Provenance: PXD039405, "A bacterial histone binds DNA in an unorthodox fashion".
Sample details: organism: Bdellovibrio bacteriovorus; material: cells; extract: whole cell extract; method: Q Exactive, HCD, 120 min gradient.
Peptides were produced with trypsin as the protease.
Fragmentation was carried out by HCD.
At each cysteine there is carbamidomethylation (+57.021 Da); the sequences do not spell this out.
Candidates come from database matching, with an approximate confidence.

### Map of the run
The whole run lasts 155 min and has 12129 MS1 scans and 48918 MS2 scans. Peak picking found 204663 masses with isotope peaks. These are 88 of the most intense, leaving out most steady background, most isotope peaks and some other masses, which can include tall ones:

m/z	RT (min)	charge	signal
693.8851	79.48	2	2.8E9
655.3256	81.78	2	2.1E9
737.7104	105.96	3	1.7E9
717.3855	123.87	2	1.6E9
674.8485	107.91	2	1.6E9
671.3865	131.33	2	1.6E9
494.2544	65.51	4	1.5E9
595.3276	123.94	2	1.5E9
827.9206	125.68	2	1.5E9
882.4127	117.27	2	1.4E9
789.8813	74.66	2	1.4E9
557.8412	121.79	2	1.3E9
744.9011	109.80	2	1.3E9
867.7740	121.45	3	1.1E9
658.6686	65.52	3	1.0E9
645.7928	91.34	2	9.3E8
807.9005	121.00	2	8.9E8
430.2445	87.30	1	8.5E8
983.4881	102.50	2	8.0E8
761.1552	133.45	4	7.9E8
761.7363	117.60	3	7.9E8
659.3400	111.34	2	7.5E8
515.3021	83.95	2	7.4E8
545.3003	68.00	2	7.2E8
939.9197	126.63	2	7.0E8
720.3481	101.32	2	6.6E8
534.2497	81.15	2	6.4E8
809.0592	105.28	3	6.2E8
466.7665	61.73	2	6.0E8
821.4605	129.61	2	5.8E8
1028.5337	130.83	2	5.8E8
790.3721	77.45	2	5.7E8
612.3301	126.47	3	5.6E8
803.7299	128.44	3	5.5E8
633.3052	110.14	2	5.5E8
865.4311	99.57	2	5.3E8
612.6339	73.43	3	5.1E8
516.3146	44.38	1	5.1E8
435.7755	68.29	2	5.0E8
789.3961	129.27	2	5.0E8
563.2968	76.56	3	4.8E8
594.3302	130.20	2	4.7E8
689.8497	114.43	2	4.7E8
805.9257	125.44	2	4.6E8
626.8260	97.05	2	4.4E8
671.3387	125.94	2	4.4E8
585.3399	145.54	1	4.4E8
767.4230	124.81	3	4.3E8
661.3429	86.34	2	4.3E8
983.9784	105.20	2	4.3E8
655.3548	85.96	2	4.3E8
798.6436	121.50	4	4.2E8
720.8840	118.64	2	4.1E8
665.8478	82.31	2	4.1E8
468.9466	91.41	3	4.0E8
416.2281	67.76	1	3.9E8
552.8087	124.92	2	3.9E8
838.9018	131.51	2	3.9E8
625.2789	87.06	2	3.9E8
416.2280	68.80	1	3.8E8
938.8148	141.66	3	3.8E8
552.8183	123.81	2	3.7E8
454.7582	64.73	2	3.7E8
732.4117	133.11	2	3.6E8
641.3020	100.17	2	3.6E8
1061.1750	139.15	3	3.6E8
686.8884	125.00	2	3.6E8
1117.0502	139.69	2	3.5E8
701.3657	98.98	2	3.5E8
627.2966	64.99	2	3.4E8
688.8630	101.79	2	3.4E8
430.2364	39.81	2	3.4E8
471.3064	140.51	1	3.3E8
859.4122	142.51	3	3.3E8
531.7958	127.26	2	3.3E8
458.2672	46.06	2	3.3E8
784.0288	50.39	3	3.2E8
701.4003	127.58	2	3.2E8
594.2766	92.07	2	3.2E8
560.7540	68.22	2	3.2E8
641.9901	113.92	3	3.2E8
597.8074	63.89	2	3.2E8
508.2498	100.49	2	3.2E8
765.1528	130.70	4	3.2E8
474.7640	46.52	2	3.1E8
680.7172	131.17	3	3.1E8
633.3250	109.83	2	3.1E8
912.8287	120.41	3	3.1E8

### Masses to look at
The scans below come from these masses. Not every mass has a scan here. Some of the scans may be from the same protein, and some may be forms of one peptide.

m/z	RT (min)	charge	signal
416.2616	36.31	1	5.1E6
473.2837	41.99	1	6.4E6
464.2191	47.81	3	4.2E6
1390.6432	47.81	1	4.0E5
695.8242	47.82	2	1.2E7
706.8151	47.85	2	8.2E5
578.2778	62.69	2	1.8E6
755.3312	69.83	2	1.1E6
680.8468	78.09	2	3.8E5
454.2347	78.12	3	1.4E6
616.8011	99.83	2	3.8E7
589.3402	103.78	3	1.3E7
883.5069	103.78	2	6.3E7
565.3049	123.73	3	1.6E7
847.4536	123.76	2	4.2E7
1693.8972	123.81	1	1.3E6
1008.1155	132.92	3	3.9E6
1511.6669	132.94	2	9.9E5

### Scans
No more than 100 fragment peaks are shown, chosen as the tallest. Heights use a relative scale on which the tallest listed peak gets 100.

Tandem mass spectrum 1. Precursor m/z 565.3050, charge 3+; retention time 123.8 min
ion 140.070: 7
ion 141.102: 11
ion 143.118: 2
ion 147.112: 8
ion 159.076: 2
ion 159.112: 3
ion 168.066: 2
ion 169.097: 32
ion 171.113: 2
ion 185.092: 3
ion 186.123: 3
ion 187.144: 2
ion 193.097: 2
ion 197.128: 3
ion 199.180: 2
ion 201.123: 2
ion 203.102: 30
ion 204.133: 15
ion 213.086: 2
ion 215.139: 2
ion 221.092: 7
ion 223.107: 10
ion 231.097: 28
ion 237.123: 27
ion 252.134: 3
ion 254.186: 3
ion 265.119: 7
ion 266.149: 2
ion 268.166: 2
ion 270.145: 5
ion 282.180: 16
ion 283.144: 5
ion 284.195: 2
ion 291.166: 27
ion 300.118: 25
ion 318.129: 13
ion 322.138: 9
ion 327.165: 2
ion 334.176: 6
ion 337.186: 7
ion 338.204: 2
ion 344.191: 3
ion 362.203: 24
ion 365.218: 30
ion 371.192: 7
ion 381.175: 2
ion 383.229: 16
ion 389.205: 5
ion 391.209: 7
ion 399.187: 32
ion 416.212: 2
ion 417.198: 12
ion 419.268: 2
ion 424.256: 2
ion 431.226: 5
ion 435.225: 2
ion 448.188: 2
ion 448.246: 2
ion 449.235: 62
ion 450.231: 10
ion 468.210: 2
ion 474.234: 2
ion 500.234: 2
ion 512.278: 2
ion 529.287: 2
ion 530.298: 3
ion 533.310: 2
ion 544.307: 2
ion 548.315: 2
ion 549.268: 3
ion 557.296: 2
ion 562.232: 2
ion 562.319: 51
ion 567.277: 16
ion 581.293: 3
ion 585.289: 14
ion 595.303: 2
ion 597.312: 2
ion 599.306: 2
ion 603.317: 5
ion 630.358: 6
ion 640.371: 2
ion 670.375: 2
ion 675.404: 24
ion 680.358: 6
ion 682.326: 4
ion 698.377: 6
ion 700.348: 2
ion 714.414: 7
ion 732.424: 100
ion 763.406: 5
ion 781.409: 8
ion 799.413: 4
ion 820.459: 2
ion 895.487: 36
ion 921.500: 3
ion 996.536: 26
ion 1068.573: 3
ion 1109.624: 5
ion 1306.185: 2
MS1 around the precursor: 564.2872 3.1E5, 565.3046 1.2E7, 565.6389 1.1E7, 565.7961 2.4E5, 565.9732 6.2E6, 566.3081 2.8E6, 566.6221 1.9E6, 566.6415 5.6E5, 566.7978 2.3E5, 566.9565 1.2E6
Labelled peaks: 147.112 y1 | 204.133 y2 | 291.166 y3 | 362.203 y4 | 449.235 y5 | 562.319 y6 | 675.404 y7 | 338.204 y7^2+ | 732.424 y8 | 895.487 y9 | 448.246 y9^2+ | 996.536 y10 | 1109.624 y11 | 231.097 b2 | 318.129 b3 | 417.198 b4 | 585.289 b6 | 698.377 b7 | 799.413 b8 | 186.123 y2-H2O | 344.191 y4-H2O | 431.226 y5-H2O | 544.307 y6-H2O | 714.414 y8-H2O | 630.358 y13-H2O^2+ | 213.086 b2-H2O | 300.118 b3-H2O | 399.187 b4-H2O | 567.277 b6-H2O | 680.358 b7-H2O | 781.409 b8-H2O | 203.102 a2 | 389.205 a4 | 557.296 a6 | 670.375 a7 | 141.102 PA-CO internal | 143.118 GL-CO internal | 159.076 SA internal | 169.097 PA internal | 171.113 GL internal | 187.144 IT-CO internal | 193.097 YG-CO internal | 197.128 VP internal | 201.123 LS internal | 215.139 IT internal | 221.092 YG internal | 237.123 TY-CO internal | 265.119 TY internal | 268.166 VPA internal | 282.180 PAI internal | 284.195 GLL internal | 322.138 TYG internal | 334.176 YGL internal | 383.229 PAIT internal | 435.225 ITYG internal | 603.317 PAITYG internal
Top candidate: TESVPAITYGLLSASGK
Confidence: 99%
Next best: none found
Source protein: Uncharacterized protein (Bd2587, Q6MK27)

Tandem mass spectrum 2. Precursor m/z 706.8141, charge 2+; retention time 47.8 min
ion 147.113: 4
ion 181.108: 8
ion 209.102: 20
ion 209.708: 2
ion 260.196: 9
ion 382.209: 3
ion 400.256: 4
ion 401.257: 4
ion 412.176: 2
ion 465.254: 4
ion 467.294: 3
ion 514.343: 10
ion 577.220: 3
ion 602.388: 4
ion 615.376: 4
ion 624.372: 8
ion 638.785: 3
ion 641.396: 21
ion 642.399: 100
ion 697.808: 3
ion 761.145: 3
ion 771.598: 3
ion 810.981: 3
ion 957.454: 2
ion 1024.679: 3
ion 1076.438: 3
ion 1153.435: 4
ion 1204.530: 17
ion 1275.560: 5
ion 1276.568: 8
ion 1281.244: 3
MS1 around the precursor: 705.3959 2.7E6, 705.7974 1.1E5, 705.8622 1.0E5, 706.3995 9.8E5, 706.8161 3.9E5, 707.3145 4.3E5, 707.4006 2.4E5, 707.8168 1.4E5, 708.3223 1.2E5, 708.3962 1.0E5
Labelled peaks: 147.113 y1 | 260.196 y2 | 957.454 y8 | 1204.530 y10 | 1275.560 y11 | 209.102 b2 | 1153.435 b10 | 577.220 b10^2+ | 181.108 a2 | 697.808 prec-H2O^2+
Top candidate: HASCPDQYTALK and a sodium ion in place of a proton (+21.982 Da), position not fixed by the fragments
Confidence: 40%
Next best: anything else 60%
Source protein: Uncharacterized protein (Bd2587, Q6MK27), if the peptide is right

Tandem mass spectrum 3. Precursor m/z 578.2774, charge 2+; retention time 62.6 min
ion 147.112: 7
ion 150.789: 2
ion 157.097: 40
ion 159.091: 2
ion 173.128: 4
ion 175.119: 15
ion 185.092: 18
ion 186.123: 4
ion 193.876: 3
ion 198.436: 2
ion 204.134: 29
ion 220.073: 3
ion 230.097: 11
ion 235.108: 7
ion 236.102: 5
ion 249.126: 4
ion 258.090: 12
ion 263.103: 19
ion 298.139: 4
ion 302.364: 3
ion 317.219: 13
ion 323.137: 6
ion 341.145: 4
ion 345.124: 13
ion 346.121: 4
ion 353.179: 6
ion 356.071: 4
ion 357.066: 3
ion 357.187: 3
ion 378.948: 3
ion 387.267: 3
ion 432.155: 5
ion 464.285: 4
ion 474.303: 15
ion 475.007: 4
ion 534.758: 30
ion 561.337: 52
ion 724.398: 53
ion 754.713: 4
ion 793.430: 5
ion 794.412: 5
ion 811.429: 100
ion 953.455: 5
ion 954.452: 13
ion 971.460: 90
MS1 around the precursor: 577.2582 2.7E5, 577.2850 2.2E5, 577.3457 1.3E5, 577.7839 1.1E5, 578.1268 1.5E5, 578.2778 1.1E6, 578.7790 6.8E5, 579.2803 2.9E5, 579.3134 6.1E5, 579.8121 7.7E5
Labelled peaks: 175.119 y1 | 387.267 y3 | 474.303 y4 | 561.337 y5 | 724.398 y6 | 811.429 y7 | 971.460 y8 | 534.758 y9^2+ | 185.092 b2 | 345.124 b3 | 432.155 b4 | 953.455 y8-H2O | 157.097 a2 | 230.097 PC-CO internal | 258.090 PC internal
Top candidate: SPCSYSSVIR
Confidence: 99%
Next best: none found
Source protein: Uncharacterized protein (Bd2587, Q6MK27)

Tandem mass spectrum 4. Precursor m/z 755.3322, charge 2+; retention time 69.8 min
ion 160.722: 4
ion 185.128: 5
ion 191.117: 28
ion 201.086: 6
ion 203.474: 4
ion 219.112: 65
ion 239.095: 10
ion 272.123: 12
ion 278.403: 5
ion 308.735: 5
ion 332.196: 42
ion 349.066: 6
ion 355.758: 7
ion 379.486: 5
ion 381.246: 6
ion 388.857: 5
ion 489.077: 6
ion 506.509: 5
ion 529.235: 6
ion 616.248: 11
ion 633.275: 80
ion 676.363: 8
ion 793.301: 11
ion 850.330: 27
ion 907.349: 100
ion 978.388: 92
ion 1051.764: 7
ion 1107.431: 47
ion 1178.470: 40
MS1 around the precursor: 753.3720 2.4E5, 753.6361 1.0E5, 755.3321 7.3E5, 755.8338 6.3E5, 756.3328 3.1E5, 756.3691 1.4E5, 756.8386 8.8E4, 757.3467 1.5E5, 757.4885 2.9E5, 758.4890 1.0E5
Labelled peaks: 633.275 y6 | 793.301 y7 | 850.330 y8 | 907.349 y9 | 978.388 y10 | 1107.431 y11 | 1178.470 y12 | 219.112 b2 | 332.196 b3 | 616.248 y6-NH3 | 191.117 a2 | 185.128 LA internal | 201.086 AE internal | 272.123 AEA internal
Top candidate: AFLAEAGGCPGGCSR
Confidence: 99%
Next best: none found
Source protein: Uncharacterized protein (Bd2587, Q6MK27)

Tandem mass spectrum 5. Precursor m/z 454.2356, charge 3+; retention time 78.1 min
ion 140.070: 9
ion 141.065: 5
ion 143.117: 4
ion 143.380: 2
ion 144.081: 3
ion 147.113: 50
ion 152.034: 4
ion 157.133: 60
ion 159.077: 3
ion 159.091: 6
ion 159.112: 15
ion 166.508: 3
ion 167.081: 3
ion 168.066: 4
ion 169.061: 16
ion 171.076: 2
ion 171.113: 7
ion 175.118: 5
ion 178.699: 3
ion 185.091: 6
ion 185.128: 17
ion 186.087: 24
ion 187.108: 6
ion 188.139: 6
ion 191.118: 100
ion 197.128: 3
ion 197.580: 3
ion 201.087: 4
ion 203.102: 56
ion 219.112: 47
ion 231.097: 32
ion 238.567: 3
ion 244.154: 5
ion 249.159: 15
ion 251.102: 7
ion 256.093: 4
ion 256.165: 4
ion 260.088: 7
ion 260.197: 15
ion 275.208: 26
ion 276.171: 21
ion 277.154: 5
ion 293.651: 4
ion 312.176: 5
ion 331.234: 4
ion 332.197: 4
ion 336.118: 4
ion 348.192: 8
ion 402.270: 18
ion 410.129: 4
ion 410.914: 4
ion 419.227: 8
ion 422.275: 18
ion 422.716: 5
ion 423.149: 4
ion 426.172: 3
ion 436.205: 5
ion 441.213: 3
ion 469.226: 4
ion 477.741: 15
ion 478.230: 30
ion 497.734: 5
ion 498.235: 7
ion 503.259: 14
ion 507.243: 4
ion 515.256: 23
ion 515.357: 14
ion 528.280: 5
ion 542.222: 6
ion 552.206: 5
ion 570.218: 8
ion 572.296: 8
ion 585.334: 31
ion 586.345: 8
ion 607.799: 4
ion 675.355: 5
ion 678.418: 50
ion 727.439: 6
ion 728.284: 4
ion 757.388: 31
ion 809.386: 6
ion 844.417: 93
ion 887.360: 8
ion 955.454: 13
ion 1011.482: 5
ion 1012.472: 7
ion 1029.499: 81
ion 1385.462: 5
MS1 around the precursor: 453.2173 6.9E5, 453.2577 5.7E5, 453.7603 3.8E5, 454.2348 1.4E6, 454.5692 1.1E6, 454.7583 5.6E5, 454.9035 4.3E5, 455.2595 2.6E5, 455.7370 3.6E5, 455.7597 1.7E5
Labelled peaks: 147.113 y1 | 275.208 y2 | 422.275 y3 | 585.334 y4 | 757.388 y6 | 844.417 y7 | 422.716 y7^2+ | 1029.499 y9 | 515.256 y9^2+ | 219.112 b2 | 332.197 b3 | 607.799 b11^2+ | 955.454 y8-NH3 | 477.741 y8-H2O^2+ | 478.230 y8-NH3^2+ | 1011.482 y9-H2O | 1012.472 y9-NH3 | 191.118 a2 | 143.117 IG-CO internal | 157.133 AI-CO internal | 171.113 IG internal | 185.128 AI internal | 186.087 GQ internal | 260.088 SGD internal | 276.171 FK internal | 336.118 GDY internal | 423.149 SGDY internal
Top candidate: FAIGQSGDYFKK
Confidence: 99%
Next best: none found
Source protein: Uncharacterized protein (Bd2587, Q6MK27)

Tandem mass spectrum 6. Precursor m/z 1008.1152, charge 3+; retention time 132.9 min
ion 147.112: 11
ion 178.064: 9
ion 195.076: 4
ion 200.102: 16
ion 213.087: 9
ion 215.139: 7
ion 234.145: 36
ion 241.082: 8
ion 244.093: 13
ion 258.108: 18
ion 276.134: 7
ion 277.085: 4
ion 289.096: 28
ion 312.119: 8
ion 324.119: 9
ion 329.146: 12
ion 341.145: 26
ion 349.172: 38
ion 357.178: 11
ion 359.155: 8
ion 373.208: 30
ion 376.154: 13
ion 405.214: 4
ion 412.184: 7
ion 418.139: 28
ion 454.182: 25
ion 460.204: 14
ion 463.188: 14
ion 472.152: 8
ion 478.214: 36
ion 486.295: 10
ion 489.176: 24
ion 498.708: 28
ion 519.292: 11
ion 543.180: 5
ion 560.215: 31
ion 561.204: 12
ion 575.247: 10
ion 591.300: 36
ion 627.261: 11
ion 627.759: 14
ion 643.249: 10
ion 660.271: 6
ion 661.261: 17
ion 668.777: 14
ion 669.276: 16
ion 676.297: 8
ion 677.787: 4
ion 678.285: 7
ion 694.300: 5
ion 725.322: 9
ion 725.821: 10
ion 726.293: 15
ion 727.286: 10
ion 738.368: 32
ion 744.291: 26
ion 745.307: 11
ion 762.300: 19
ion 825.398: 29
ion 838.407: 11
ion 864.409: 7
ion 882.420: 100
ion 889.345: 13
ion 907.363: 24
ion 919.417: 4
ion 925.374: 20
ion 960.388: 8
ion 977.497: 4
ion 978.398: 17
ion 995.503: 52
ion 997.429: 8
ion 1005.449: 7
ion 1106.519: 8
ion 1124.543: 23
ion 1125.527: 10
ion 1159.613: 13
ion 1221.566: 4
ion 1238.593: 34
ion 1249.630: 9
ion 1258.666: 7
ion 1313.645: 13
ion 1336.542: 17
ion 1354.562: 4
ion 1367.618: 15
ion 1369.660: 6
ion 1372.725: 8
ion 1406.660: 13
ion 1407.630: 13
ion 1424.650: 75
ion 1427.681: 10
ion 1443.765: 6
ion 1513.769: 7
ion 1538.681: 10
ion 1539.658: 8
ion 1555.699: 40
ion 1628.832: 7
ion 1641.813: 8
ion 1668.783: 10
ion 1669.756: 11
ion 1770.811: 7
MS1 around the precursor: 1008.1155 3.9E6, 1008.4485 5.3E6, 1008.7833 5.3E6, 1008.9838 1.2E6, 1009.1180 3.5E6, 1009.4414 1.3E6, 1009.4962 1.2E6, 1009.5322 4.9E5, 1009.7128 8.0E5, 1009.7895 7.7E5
Labelled peaks: 147.112 y1 | 234.145 y2 | 349.172 y3 | 478.214 y4 | 591.300 y5 | 738.368 y6 | 825.398 y7 | 882.420 y8 | 995.503 y9 | 1124.543 y10 | 1238.593 y11 | 1367.618 y12 | 1424.650 y13 | 1555.699 y14 | 1668.783 y15 | 289.096 b2 | 418.139 b3 | 489.176 b4 | 560.215 b5 | 661.261 b6 | 762.300 b7 | 925.374 b8 | 1354.562 b12 | 460.204 y4-H2O | 864.409 y8-H2O | 977.497 y9-H2O | 1221.566 y11-NH3 | 1406.660 y13-H2O | 1407.630 y13-NH3 | 1538.681 y14-NH3 | 1005.449 y18-NH3^2+ | 472.152 b4-NH3 | 543.180 b5-NH3 | 643.249 b6-H2O | 744.291 b7-H2O | 907.363 b8-H2O | 978.398 b9-H2O | 1336.542 b12-H2O | 200.102 AQ internal | 215.139 TL internal | 244.093 EN internal | 258.108 QE internal | 329.146 QEA internal | 341.145 QET-H2O internal | 357.178 NEL internal | 359.155 QET internal | 405.214 LGSF internal
Top candidate: CQEAATTYAQETLMGENELGSFLEDSK
Confidence: 99%
Next best: none found
Source protein: Uncharacterized protein (Bd2587, Q6MK27)

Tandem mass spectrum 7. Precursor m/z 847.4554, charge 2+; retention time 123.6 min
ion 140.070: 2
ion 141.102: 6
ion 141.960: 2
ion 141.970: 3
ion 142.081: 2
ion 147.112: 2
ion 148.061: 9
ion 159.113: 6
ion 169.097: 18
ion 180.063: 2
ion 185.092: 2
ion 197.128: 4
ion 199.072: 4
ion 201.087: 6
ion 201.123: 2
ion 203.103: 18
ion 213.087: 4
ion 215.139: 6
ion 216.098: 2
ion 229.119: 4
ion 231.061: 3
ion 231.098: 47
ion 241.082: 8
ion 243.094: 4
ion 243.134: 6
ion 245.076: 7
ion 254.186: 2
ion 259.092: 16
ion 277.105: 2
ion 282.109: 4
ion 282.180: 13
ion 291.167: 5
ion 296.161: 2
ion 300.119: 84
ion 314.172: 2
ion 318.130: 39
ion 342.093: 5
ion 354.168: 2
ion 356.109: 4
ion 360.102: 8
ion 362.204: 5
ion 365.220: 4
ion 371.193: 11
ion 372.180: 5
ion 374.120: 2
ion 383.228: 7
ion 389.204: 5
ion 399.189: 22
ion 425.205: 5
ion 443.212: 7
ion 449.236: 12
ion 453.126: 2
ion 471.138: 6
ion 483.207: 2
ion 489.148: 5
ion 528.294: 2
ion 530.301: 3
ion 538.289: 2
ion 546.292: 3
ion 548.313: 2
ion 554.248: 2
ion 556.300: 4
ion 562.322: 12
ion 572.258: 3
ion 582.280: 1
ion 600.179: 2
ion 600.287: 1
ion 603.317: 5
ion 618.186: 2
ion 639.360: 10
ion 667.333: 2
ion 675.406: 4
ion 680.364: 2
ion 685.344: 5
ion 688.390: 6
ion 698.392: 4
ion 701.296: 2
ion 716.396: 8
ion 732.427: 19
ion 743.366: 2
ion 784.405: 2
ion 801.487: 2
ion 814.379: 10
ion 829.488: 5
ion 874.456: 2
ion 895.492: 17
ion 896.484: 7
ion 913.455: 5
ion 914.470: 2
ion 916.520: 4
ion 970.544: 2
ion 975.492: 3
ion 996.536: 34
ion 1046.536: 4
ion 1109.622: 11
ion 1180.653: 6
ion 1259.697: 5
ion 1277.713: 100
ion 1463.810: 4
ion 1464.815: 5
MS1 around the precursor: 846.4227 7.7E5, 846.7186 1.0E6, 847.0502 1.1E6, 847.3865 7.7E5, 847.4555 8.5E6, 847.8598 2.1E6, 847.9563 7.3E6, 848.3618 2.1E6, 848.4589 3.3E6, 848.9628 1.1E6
The same neutral mass as scan 1, in a different charge state and at about the same time. Shared peaks include that scan's y4, y5, y6, y7, y8, y9, y10 and y11.
Labelled peaks: 147.112 y1 | 291.167 y3 | 362.204 y4 | 449.236 y5 | 562.322 y6 | 675.406 y7 | 732.427 y8 | 895.492 y9 | 996.536 y10 | 1109.622 y11 | 1180.653 y12 | 1277.713 y13 | 639.360 y13^2+ | 1463.810 y15 | 231.098 b2 | 318.130 b3 | 1259.697 y13-H2O | 213.087 b2-H2O | 300.119 b3-H2O | 399.189 b4-H2O | 680.364 b7-H2O | 203.103 a2 | 141.102 PA-CO internal | 169.097 PA internal | 197.128 VP internal | 201.123 LS internal | 215.139 IT internal | 216.098 ASG internal | 282.180 PAI internal | 383.228 PAIT internal | 546.292 PAITY internal | 603.317 PAITYG internal | 1464.815 y15 isotope
Top candidate: TESVPAITYGLLSASGK
Confidence: 99%
Next best: none found
Source protein: Uncharacterized protein (Bd2587, Q6MK27)

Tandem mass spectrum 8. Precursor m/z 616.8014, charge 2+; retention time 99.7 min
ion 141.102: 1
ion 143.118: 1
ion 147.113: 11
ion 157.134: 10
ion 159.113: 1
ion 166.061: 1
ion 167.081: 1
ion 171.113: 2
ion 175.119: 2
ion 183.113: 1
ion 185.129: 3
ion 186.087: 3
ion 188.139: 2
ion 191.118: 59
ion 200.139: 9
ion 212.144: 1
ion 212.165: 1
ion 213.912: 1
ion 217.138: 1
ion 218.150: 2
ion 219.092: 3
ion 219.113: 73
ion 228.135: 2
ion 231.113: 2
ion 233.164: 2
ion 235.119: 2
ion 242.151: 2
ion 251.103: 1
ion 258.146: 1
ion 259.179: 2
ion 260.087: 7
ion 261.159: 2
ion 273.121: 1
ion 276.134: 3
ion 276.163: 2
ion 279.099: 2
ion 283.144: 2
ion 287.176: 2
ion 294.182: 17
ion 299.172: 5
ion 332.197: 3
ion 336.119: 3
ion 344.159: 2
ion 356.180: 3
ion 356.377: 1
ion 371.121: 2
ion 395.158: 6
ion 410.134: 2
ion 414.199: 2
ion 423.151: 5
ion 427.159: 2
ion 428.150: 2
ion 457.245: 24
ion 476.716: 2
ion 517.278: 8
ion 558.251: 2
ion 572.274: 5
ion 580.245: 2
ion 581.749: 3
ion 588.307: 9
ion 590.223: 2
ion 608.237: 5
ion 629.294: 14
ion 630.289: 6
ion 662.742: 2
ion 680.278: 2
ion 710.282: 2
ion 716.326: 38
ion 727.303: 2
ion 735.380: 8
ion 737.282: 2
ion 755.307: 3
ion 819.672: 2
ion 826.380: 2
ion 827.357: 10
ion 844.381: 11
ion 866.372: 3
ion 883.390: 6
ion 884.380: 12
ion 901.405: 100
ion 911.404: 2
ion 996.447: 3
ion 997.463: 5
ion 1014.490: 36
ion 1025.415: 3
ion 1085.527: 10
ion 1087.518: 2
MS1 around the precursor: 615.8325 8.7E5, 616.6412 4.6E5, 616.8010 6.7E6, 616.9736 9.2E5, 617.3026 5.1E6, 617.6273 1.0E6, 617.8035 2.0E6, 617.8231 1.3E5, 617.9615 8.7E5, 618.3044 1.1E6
Against scan 5, this peptide measures about 128.10 Da lighter. Recurring here: that scan's b2, b3 and y1. Shifted by that mass: that scan's y3 to 294.182 (y2 here), y4 to 457.245 (y3 here), y6 to 629.294 (y5 here), y7 to 716.326 (y6 here), y9 to 901.405 (y8 here).
Labelled peaks: 147.113 y1 | 294.182 y2 | 457.245 y3 | 572.274 y4 | 629.294 y5 | 716.326 y6 | 844.381 y7 | 901.405 y8 | 1014.490 y9 | 1085.527 y10 | 219.113 b2 | 332.197 b3 | 517.278 b5 | 826.380 y7-H2O | 827.357 y7-NH3 | 883.390 y8-H2O | 884.380 y8-NH3 | 997.463 y9-NH3 | 191.118 a2 | 143.118 IG-CO internal | 157.134 AI-CO internal | 171.113 IG internal | 185.129 AI internal | 186.087 GQ internal | 242.151 AIG internal | 251.103 DY-CO internal | 260.087 SGD internal | 273.121 GQS internal | 279.099 DY internal | 299.172 IGQ internal | 336.119 GDY internal | 423.151 SGDY internal
Top candidate: FAIGQSGDYFK
Confidence: 99%
Next best: none found
Source protein: Uncharacterized protein (Bd2587, Q6MK27)

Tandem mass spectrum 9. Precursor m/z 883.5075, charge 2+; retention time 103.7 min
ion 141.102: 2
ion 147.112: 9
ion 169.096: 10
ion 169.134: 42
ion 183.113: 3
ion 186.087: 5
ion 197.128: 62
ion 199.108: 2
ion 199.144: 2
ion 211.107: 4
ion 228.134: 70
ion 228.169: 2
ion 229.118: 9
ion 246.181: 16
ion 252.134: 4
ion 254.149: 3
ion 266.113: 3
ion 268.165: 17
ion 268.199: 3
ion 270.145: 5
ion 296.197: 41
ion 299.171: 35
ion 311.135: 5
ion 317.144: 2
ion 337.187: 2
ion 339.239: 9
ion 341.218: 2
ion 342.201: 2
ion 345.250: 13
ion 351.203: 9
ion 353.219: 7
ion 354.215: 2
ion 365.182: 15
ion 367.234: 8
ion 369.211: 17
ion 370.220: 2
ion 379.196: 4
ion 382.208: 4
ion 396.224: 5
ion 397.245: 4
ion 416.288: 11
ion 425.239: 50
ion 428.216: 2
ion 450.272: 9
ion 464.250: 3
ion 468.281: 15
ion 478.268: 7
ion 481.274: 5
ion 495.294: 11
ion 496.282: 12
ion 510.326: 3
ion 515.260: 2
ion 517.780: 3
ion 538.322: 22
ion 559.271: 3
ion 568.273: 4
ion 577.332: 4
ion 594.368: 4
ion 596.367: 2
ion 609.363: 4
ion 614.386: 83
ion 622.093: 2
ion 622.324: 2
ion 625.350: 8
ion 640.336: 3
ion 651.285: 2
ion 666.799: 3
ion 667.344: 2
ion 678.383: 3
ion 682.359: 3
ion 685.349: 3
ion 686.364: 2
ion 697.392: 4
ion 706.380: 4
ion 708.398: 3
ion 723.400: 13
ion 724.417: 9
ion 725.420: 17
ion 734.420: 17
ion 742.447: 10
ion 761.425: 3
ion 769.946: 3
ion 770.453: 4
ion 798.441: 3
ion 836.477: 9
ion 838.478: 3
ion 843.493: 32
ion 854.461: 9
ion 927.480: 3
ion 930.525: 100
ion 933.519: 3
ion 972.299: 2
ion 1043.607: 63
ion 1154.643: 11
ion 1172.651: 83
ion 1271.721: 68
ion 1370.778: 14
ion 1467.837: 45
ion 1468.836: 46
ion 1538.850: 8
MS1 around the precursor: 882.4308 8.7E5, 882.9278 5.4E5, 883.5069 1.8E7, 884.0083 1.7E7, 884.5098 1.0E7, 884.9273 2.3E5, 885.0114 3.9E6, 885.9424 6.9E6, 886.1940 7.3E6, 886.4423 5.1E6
Labelled peaks: 147.112 y1 | 246.181 y2 | 345.250 y3 | 416.288 y4 | 614.386 y6 | 742.447 y7 | 843.493 y8 | 930.525 y9 | 1043.607 y10 | 1172.651 y11 | 1271.721 y12 | 1370.778 y13 | 1467.837 y14 | 734.420 y14^2+ | 769.946 y15^2+ | 228.134 b2 | 299.171 b3 | 396.224 b4 | 495.294 b5 | 594.368 b6 | 723.400 b7 | 836.477 b8 | 228.169 y2-H2O | 596.367 y6-H2O | 725.420 y7-NH3 | 1154.643 y11-H2O | 761.425 y15-NH3^2+ | 211.107 b2-NH3 | 379.196 b4-NH3 | 478.268 b5-NH3 | 577.332 b6-NH3 | 706.380 b7-NH3 | 141.102 AP-CO internal | 169.096 AP internal | 169.134 PV-CO internal | 186.087 NA internal | 197.128 PV internal | 199.108 PT internal | 199.144 VV internal | 229.118 VE internal | 252.134 PTA-H2O internal | 268.165 APV internal | 270.145 PTA internal | 296.197 PVV internal | 317.144 STQ internal | 342.201 VEI internal | 367.234 APVV internal | 369.211 PTAV internal | 382.208 NAPV internal | 425.239 PVVE internal | 428.216 TQPT internal | 468.281 PTAVV internal | 538.322 PVVEI internal | 770.453 y15^2+ isotope | 1468.836 y14 isotope
Top candidate: INAPVVEISTQPTAVVK
Confidence: 99%
Next best: none found
Source protein: Uncharacterized protein (Bd2587, Q6MK27)

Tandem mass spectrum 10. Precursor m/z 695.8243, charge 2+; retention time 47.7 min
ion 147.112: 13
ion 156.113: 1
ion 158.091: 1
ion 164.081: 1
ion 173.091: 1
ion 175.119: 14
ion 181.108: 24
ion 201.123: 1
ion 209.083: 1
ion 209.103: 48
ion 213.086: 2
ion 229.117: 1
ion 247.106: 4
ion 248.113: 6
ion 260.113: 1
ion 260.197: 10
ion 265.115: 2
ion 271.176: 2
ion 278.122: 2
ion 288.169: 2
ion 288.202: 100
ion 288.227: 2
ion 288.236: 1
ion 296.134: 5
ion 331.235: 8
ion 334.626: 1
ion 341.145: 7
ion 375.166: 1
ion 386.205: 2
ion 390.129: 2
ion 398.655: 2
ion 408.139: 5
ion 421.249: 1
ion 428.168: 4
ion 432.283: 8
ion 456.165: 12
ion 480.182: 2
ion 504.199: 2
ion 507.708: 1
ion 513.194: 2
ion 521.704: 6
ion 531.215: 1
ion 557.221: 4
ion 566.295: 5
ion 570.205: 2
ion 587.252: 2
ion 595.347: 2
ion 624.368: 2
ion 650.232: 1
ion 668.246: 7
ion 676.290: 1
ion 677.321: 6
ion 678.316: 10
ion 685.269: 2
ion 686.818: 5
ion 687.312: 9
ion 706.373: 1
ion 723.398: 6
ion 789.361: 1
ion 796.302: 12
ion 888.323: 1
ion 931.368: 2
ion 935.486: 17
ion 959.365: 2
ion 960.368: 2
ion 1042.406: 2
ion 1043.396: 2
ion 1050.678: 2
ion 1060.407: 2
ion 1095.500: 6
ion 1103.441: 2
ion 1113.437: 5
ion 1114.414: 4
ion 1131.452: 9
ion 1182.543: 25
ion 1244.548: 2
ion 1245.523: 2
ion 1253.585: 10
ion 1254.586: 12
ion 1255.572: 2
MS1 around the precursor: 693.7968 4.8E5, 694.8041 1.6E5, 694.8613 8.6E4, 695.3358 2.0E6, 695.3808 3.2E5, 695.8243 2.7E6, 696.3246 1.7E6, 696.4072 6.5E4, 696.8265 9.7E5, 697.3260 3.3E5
Labelled peaks: 147.112 y1 | 260.197 y2 | 331.235 y3 | 432.283 y4 | 595.347 y5 | 723.398 y6 | 935.486 y8 | 1095.500 y9 | 1182.543 y10 | 1253.585 y11 | 209.103 b2 | 296.134 b3 | 456.165 b4 | 668.246 b6 | 334.626 b6^2+ | 796.302 b7 | 398.655 b7^2+ | 959.365 b8 | 480.182 b8^2+ | 1060.407 b9 | 1131.452 b10 | 1244.548 b11 | 706.373 y6-NH3 | 278.122 b3-H2O | 650.232 b6-H2O | 1042.406 b9-H2O | 1043.396 b9-NH3 | 521.704 b9-H2O^2+ | 1113.437 b10-H2O | 1114.414 b10-NH3 | 557.221 b10-H2O^2+ | 181.108 a2 | 428.168 a4 | 931.368 a8 | 686.818 prec-H2O^2+ | 687.312 prec-NH3^2+ | 173.091 TA internal | 213.086 PD internal | 247.106 YT-H2O internal | 265.115 YT internal | 341.145 PDQ internal | 676.290 PDQYTA internal | 960.368 b8 isotope | 1254.586 y11 isotope
Top candidate: HASCPDQYTALK
Confidence: 99%
Next best: none found
Source protein: Uncharacterized protein (Bd2587, Q6MK27)

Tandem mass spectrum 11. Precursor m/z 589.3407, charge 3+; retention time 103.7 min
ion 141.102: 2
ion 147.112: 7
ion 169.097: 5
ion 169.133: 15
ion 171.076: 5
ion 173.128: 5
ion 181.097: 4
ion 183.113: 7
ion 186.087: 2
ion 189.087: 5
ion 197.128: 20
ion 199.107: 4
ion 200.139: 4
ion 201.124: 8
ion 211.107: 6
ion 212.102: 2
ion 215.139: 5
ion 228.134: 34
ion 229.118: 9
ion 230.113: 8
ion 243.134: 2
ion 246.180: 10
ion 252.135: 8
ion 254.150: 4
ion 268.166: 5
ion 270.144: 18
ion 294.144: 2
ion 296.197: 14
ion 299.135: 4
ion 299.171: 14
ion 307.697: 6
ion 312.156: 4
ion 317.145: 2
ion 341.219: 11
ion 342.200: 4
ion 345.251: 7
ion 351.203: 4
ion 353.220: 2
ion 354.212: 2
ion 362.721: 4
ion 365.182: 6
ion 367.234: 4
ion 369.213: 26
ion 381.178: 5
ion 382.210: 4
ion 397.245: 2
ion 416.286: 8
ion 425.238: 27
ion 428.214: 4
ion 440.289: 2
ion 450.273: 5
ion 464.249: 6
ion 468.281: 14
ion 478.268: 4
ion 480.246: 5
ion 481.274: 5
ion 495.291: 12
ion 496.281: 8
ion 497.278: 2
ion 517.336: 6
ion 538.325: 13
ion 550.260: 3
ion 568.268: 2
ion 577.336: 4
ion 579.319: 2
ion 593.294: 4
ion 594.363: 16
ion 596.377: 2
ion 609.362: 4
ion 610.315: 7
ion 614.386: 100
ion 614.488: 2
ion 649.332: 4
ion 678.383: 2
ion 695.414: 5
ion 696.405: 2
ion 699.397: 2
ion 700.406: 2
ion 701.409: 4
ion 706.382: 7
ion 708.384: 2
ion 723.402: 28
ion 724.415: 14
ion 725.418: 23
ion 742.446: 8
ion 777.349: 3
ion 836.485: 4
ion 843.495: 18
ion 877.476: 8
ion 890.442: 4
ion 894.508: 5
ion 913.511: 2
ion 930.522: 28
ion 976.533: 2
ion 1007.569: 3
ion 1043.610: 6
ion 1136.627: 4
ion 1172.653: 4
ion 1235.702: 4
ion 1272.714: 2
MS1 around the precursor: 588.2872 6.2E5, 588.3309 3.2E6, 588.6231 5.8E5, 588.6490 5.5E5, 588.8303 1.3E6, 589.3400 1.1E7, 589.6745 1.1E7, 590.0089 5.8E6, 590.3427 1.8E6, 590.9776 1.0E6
The same neutral mass as scan 9, in a different charge state and at about the same time. The peaks in common include that scan's y3, y4, y6, y7, y8, y9, y10 and y11.
Labelled peaks: 147.112 y1 | 246.180 y2 | 345.251 y3 | 173.128 y3^2+ | 416.286 y4 | 517.336 y5 | 614.386 y6 | 307.697 y6^2+ | 742.446 y7 | 843.495 y8 | 930.522 y9 | 1043.610 y10 | 1172.653 y11 | 228.134 b2 | 299.171 b3 | 495.291 b5 | 594.363 b6 | 723.402 b7 | 836.485 b8 | 596.377 y6-H2O | 725.418 y7-NH3 | 362.721 y7-H2O^2+ | 211.107 b2-NH3 | 478.268 b5-NH3 | 577.336 b6-NH3 | 706.382 b7-NH3 | 200.139 a2 | 141.102 AP-CO internal | 169.097 AP internal | 169.133 PV-CO internal | 171.076 ST-H2O internal | 181.097 PT-H2O internal | 183.113 IS-H2O internal | 186.087 NA internal | 189.087 ST internal | 197.128 PV internal | 199.107 PT internal | 201.124 IS internal | 212.102 TQ-H2O internal | 215.139 EI-CO internal | 229.118 VE internal | 230.113 TQ internal | 243.134 EI internal | 252.135 PTA-H2O internal | 268.166 APV internal | 270.144 PTA internal | 296.197 PVV internal | 299.135 STQ-H2O internal | 317.145 STQ internal | 342.200 VEI internal | 367.234 APVV internal | 369.213 PTAV internal | 382.210 NAPV internal | 425.238 PVVE internal | 428.214 TQPT internal | 468.281 PTAVV internal | 538.325 PVVEI internal
Top candidate: INAPVVEISTQPTAVVK
Confidence: 99%
Next best: none found
Source protein: Uncharacterized protein (Bd2587, Q6MK27)

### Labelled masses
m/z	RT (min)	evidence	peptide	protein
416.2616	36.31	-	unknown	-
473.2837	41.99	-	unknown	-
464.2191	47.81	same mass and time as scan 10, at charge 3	HASCPDQYTALK	Uncharacterized protein (Q6MK27)
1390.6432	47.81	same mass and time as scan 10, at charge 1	HASCPDQYTALK	Uncharacterized protein (Q6MK27)
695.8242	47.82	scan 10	HASCPDQYTALK	Uncharacterized protein (Q6MK27)
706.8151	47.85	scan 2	HASCPDQYTALK with a sodium ion in place of a proton (+21.982 Da) (unlocalised) (only a guess)	Uncharacterized protein (Q6MK27), if the peptide is right
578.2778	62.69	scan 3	SPCSYSSVIR	Uncharacterized protein (Q6MK27)
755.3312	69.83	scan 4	AFLAEAGGCPGGCSR	Uncharacterized protein (Q6MK27)
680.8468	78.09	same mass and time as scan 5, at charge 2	FAIGQSGDYFKK	Uncharacterized protein (Q6MK27)
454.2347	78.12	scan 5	FAIGQSGDYFKK	Uncharacterized protein (Q6MK27)
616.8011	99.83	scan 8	FAIGQSGDYFK	Uncharacterized protein (Q6MK27)
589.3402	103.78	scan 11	INAPVVEISTQPTAVVK	Uncharacterized protein (Q6MK27)
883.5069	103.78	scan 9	INAPVVEISTQPTAVVK	Uncharacterized protein (Q6MK27)
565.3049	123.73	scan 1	TESVPAITYGLLSASGK	Uncharacterized protein (Q6MK27)
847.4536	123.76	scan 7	TESVPAITYGLLSASGK	Uncharacterized protein (Q6MK27)
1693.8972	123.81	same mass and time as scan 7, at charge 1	TESVPAITYGLLSASGK	Uncharacterized protein (Q6MK27)
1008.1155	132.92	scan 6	CQEAATTYAQETLMGENELGSFLEDSK	Uncharacterized protein (Q6MK27)
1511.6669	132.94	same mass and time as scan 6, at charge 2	CQEAATTYAQETLMGENELGSFLEDSK	Uncharacterized protein (Q6MK27)

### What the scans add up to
- Scans 1, 3, 4, 5, 6, 7, 8, 9, 10 and 11: 8 peptides of Uncharacterized protein (Bd2587, Q6MK27). These scans cover residues 55-71, 85-128, 137-148, 159-185 and 188-197 of its 243 residues. Scan 2 may belong here too.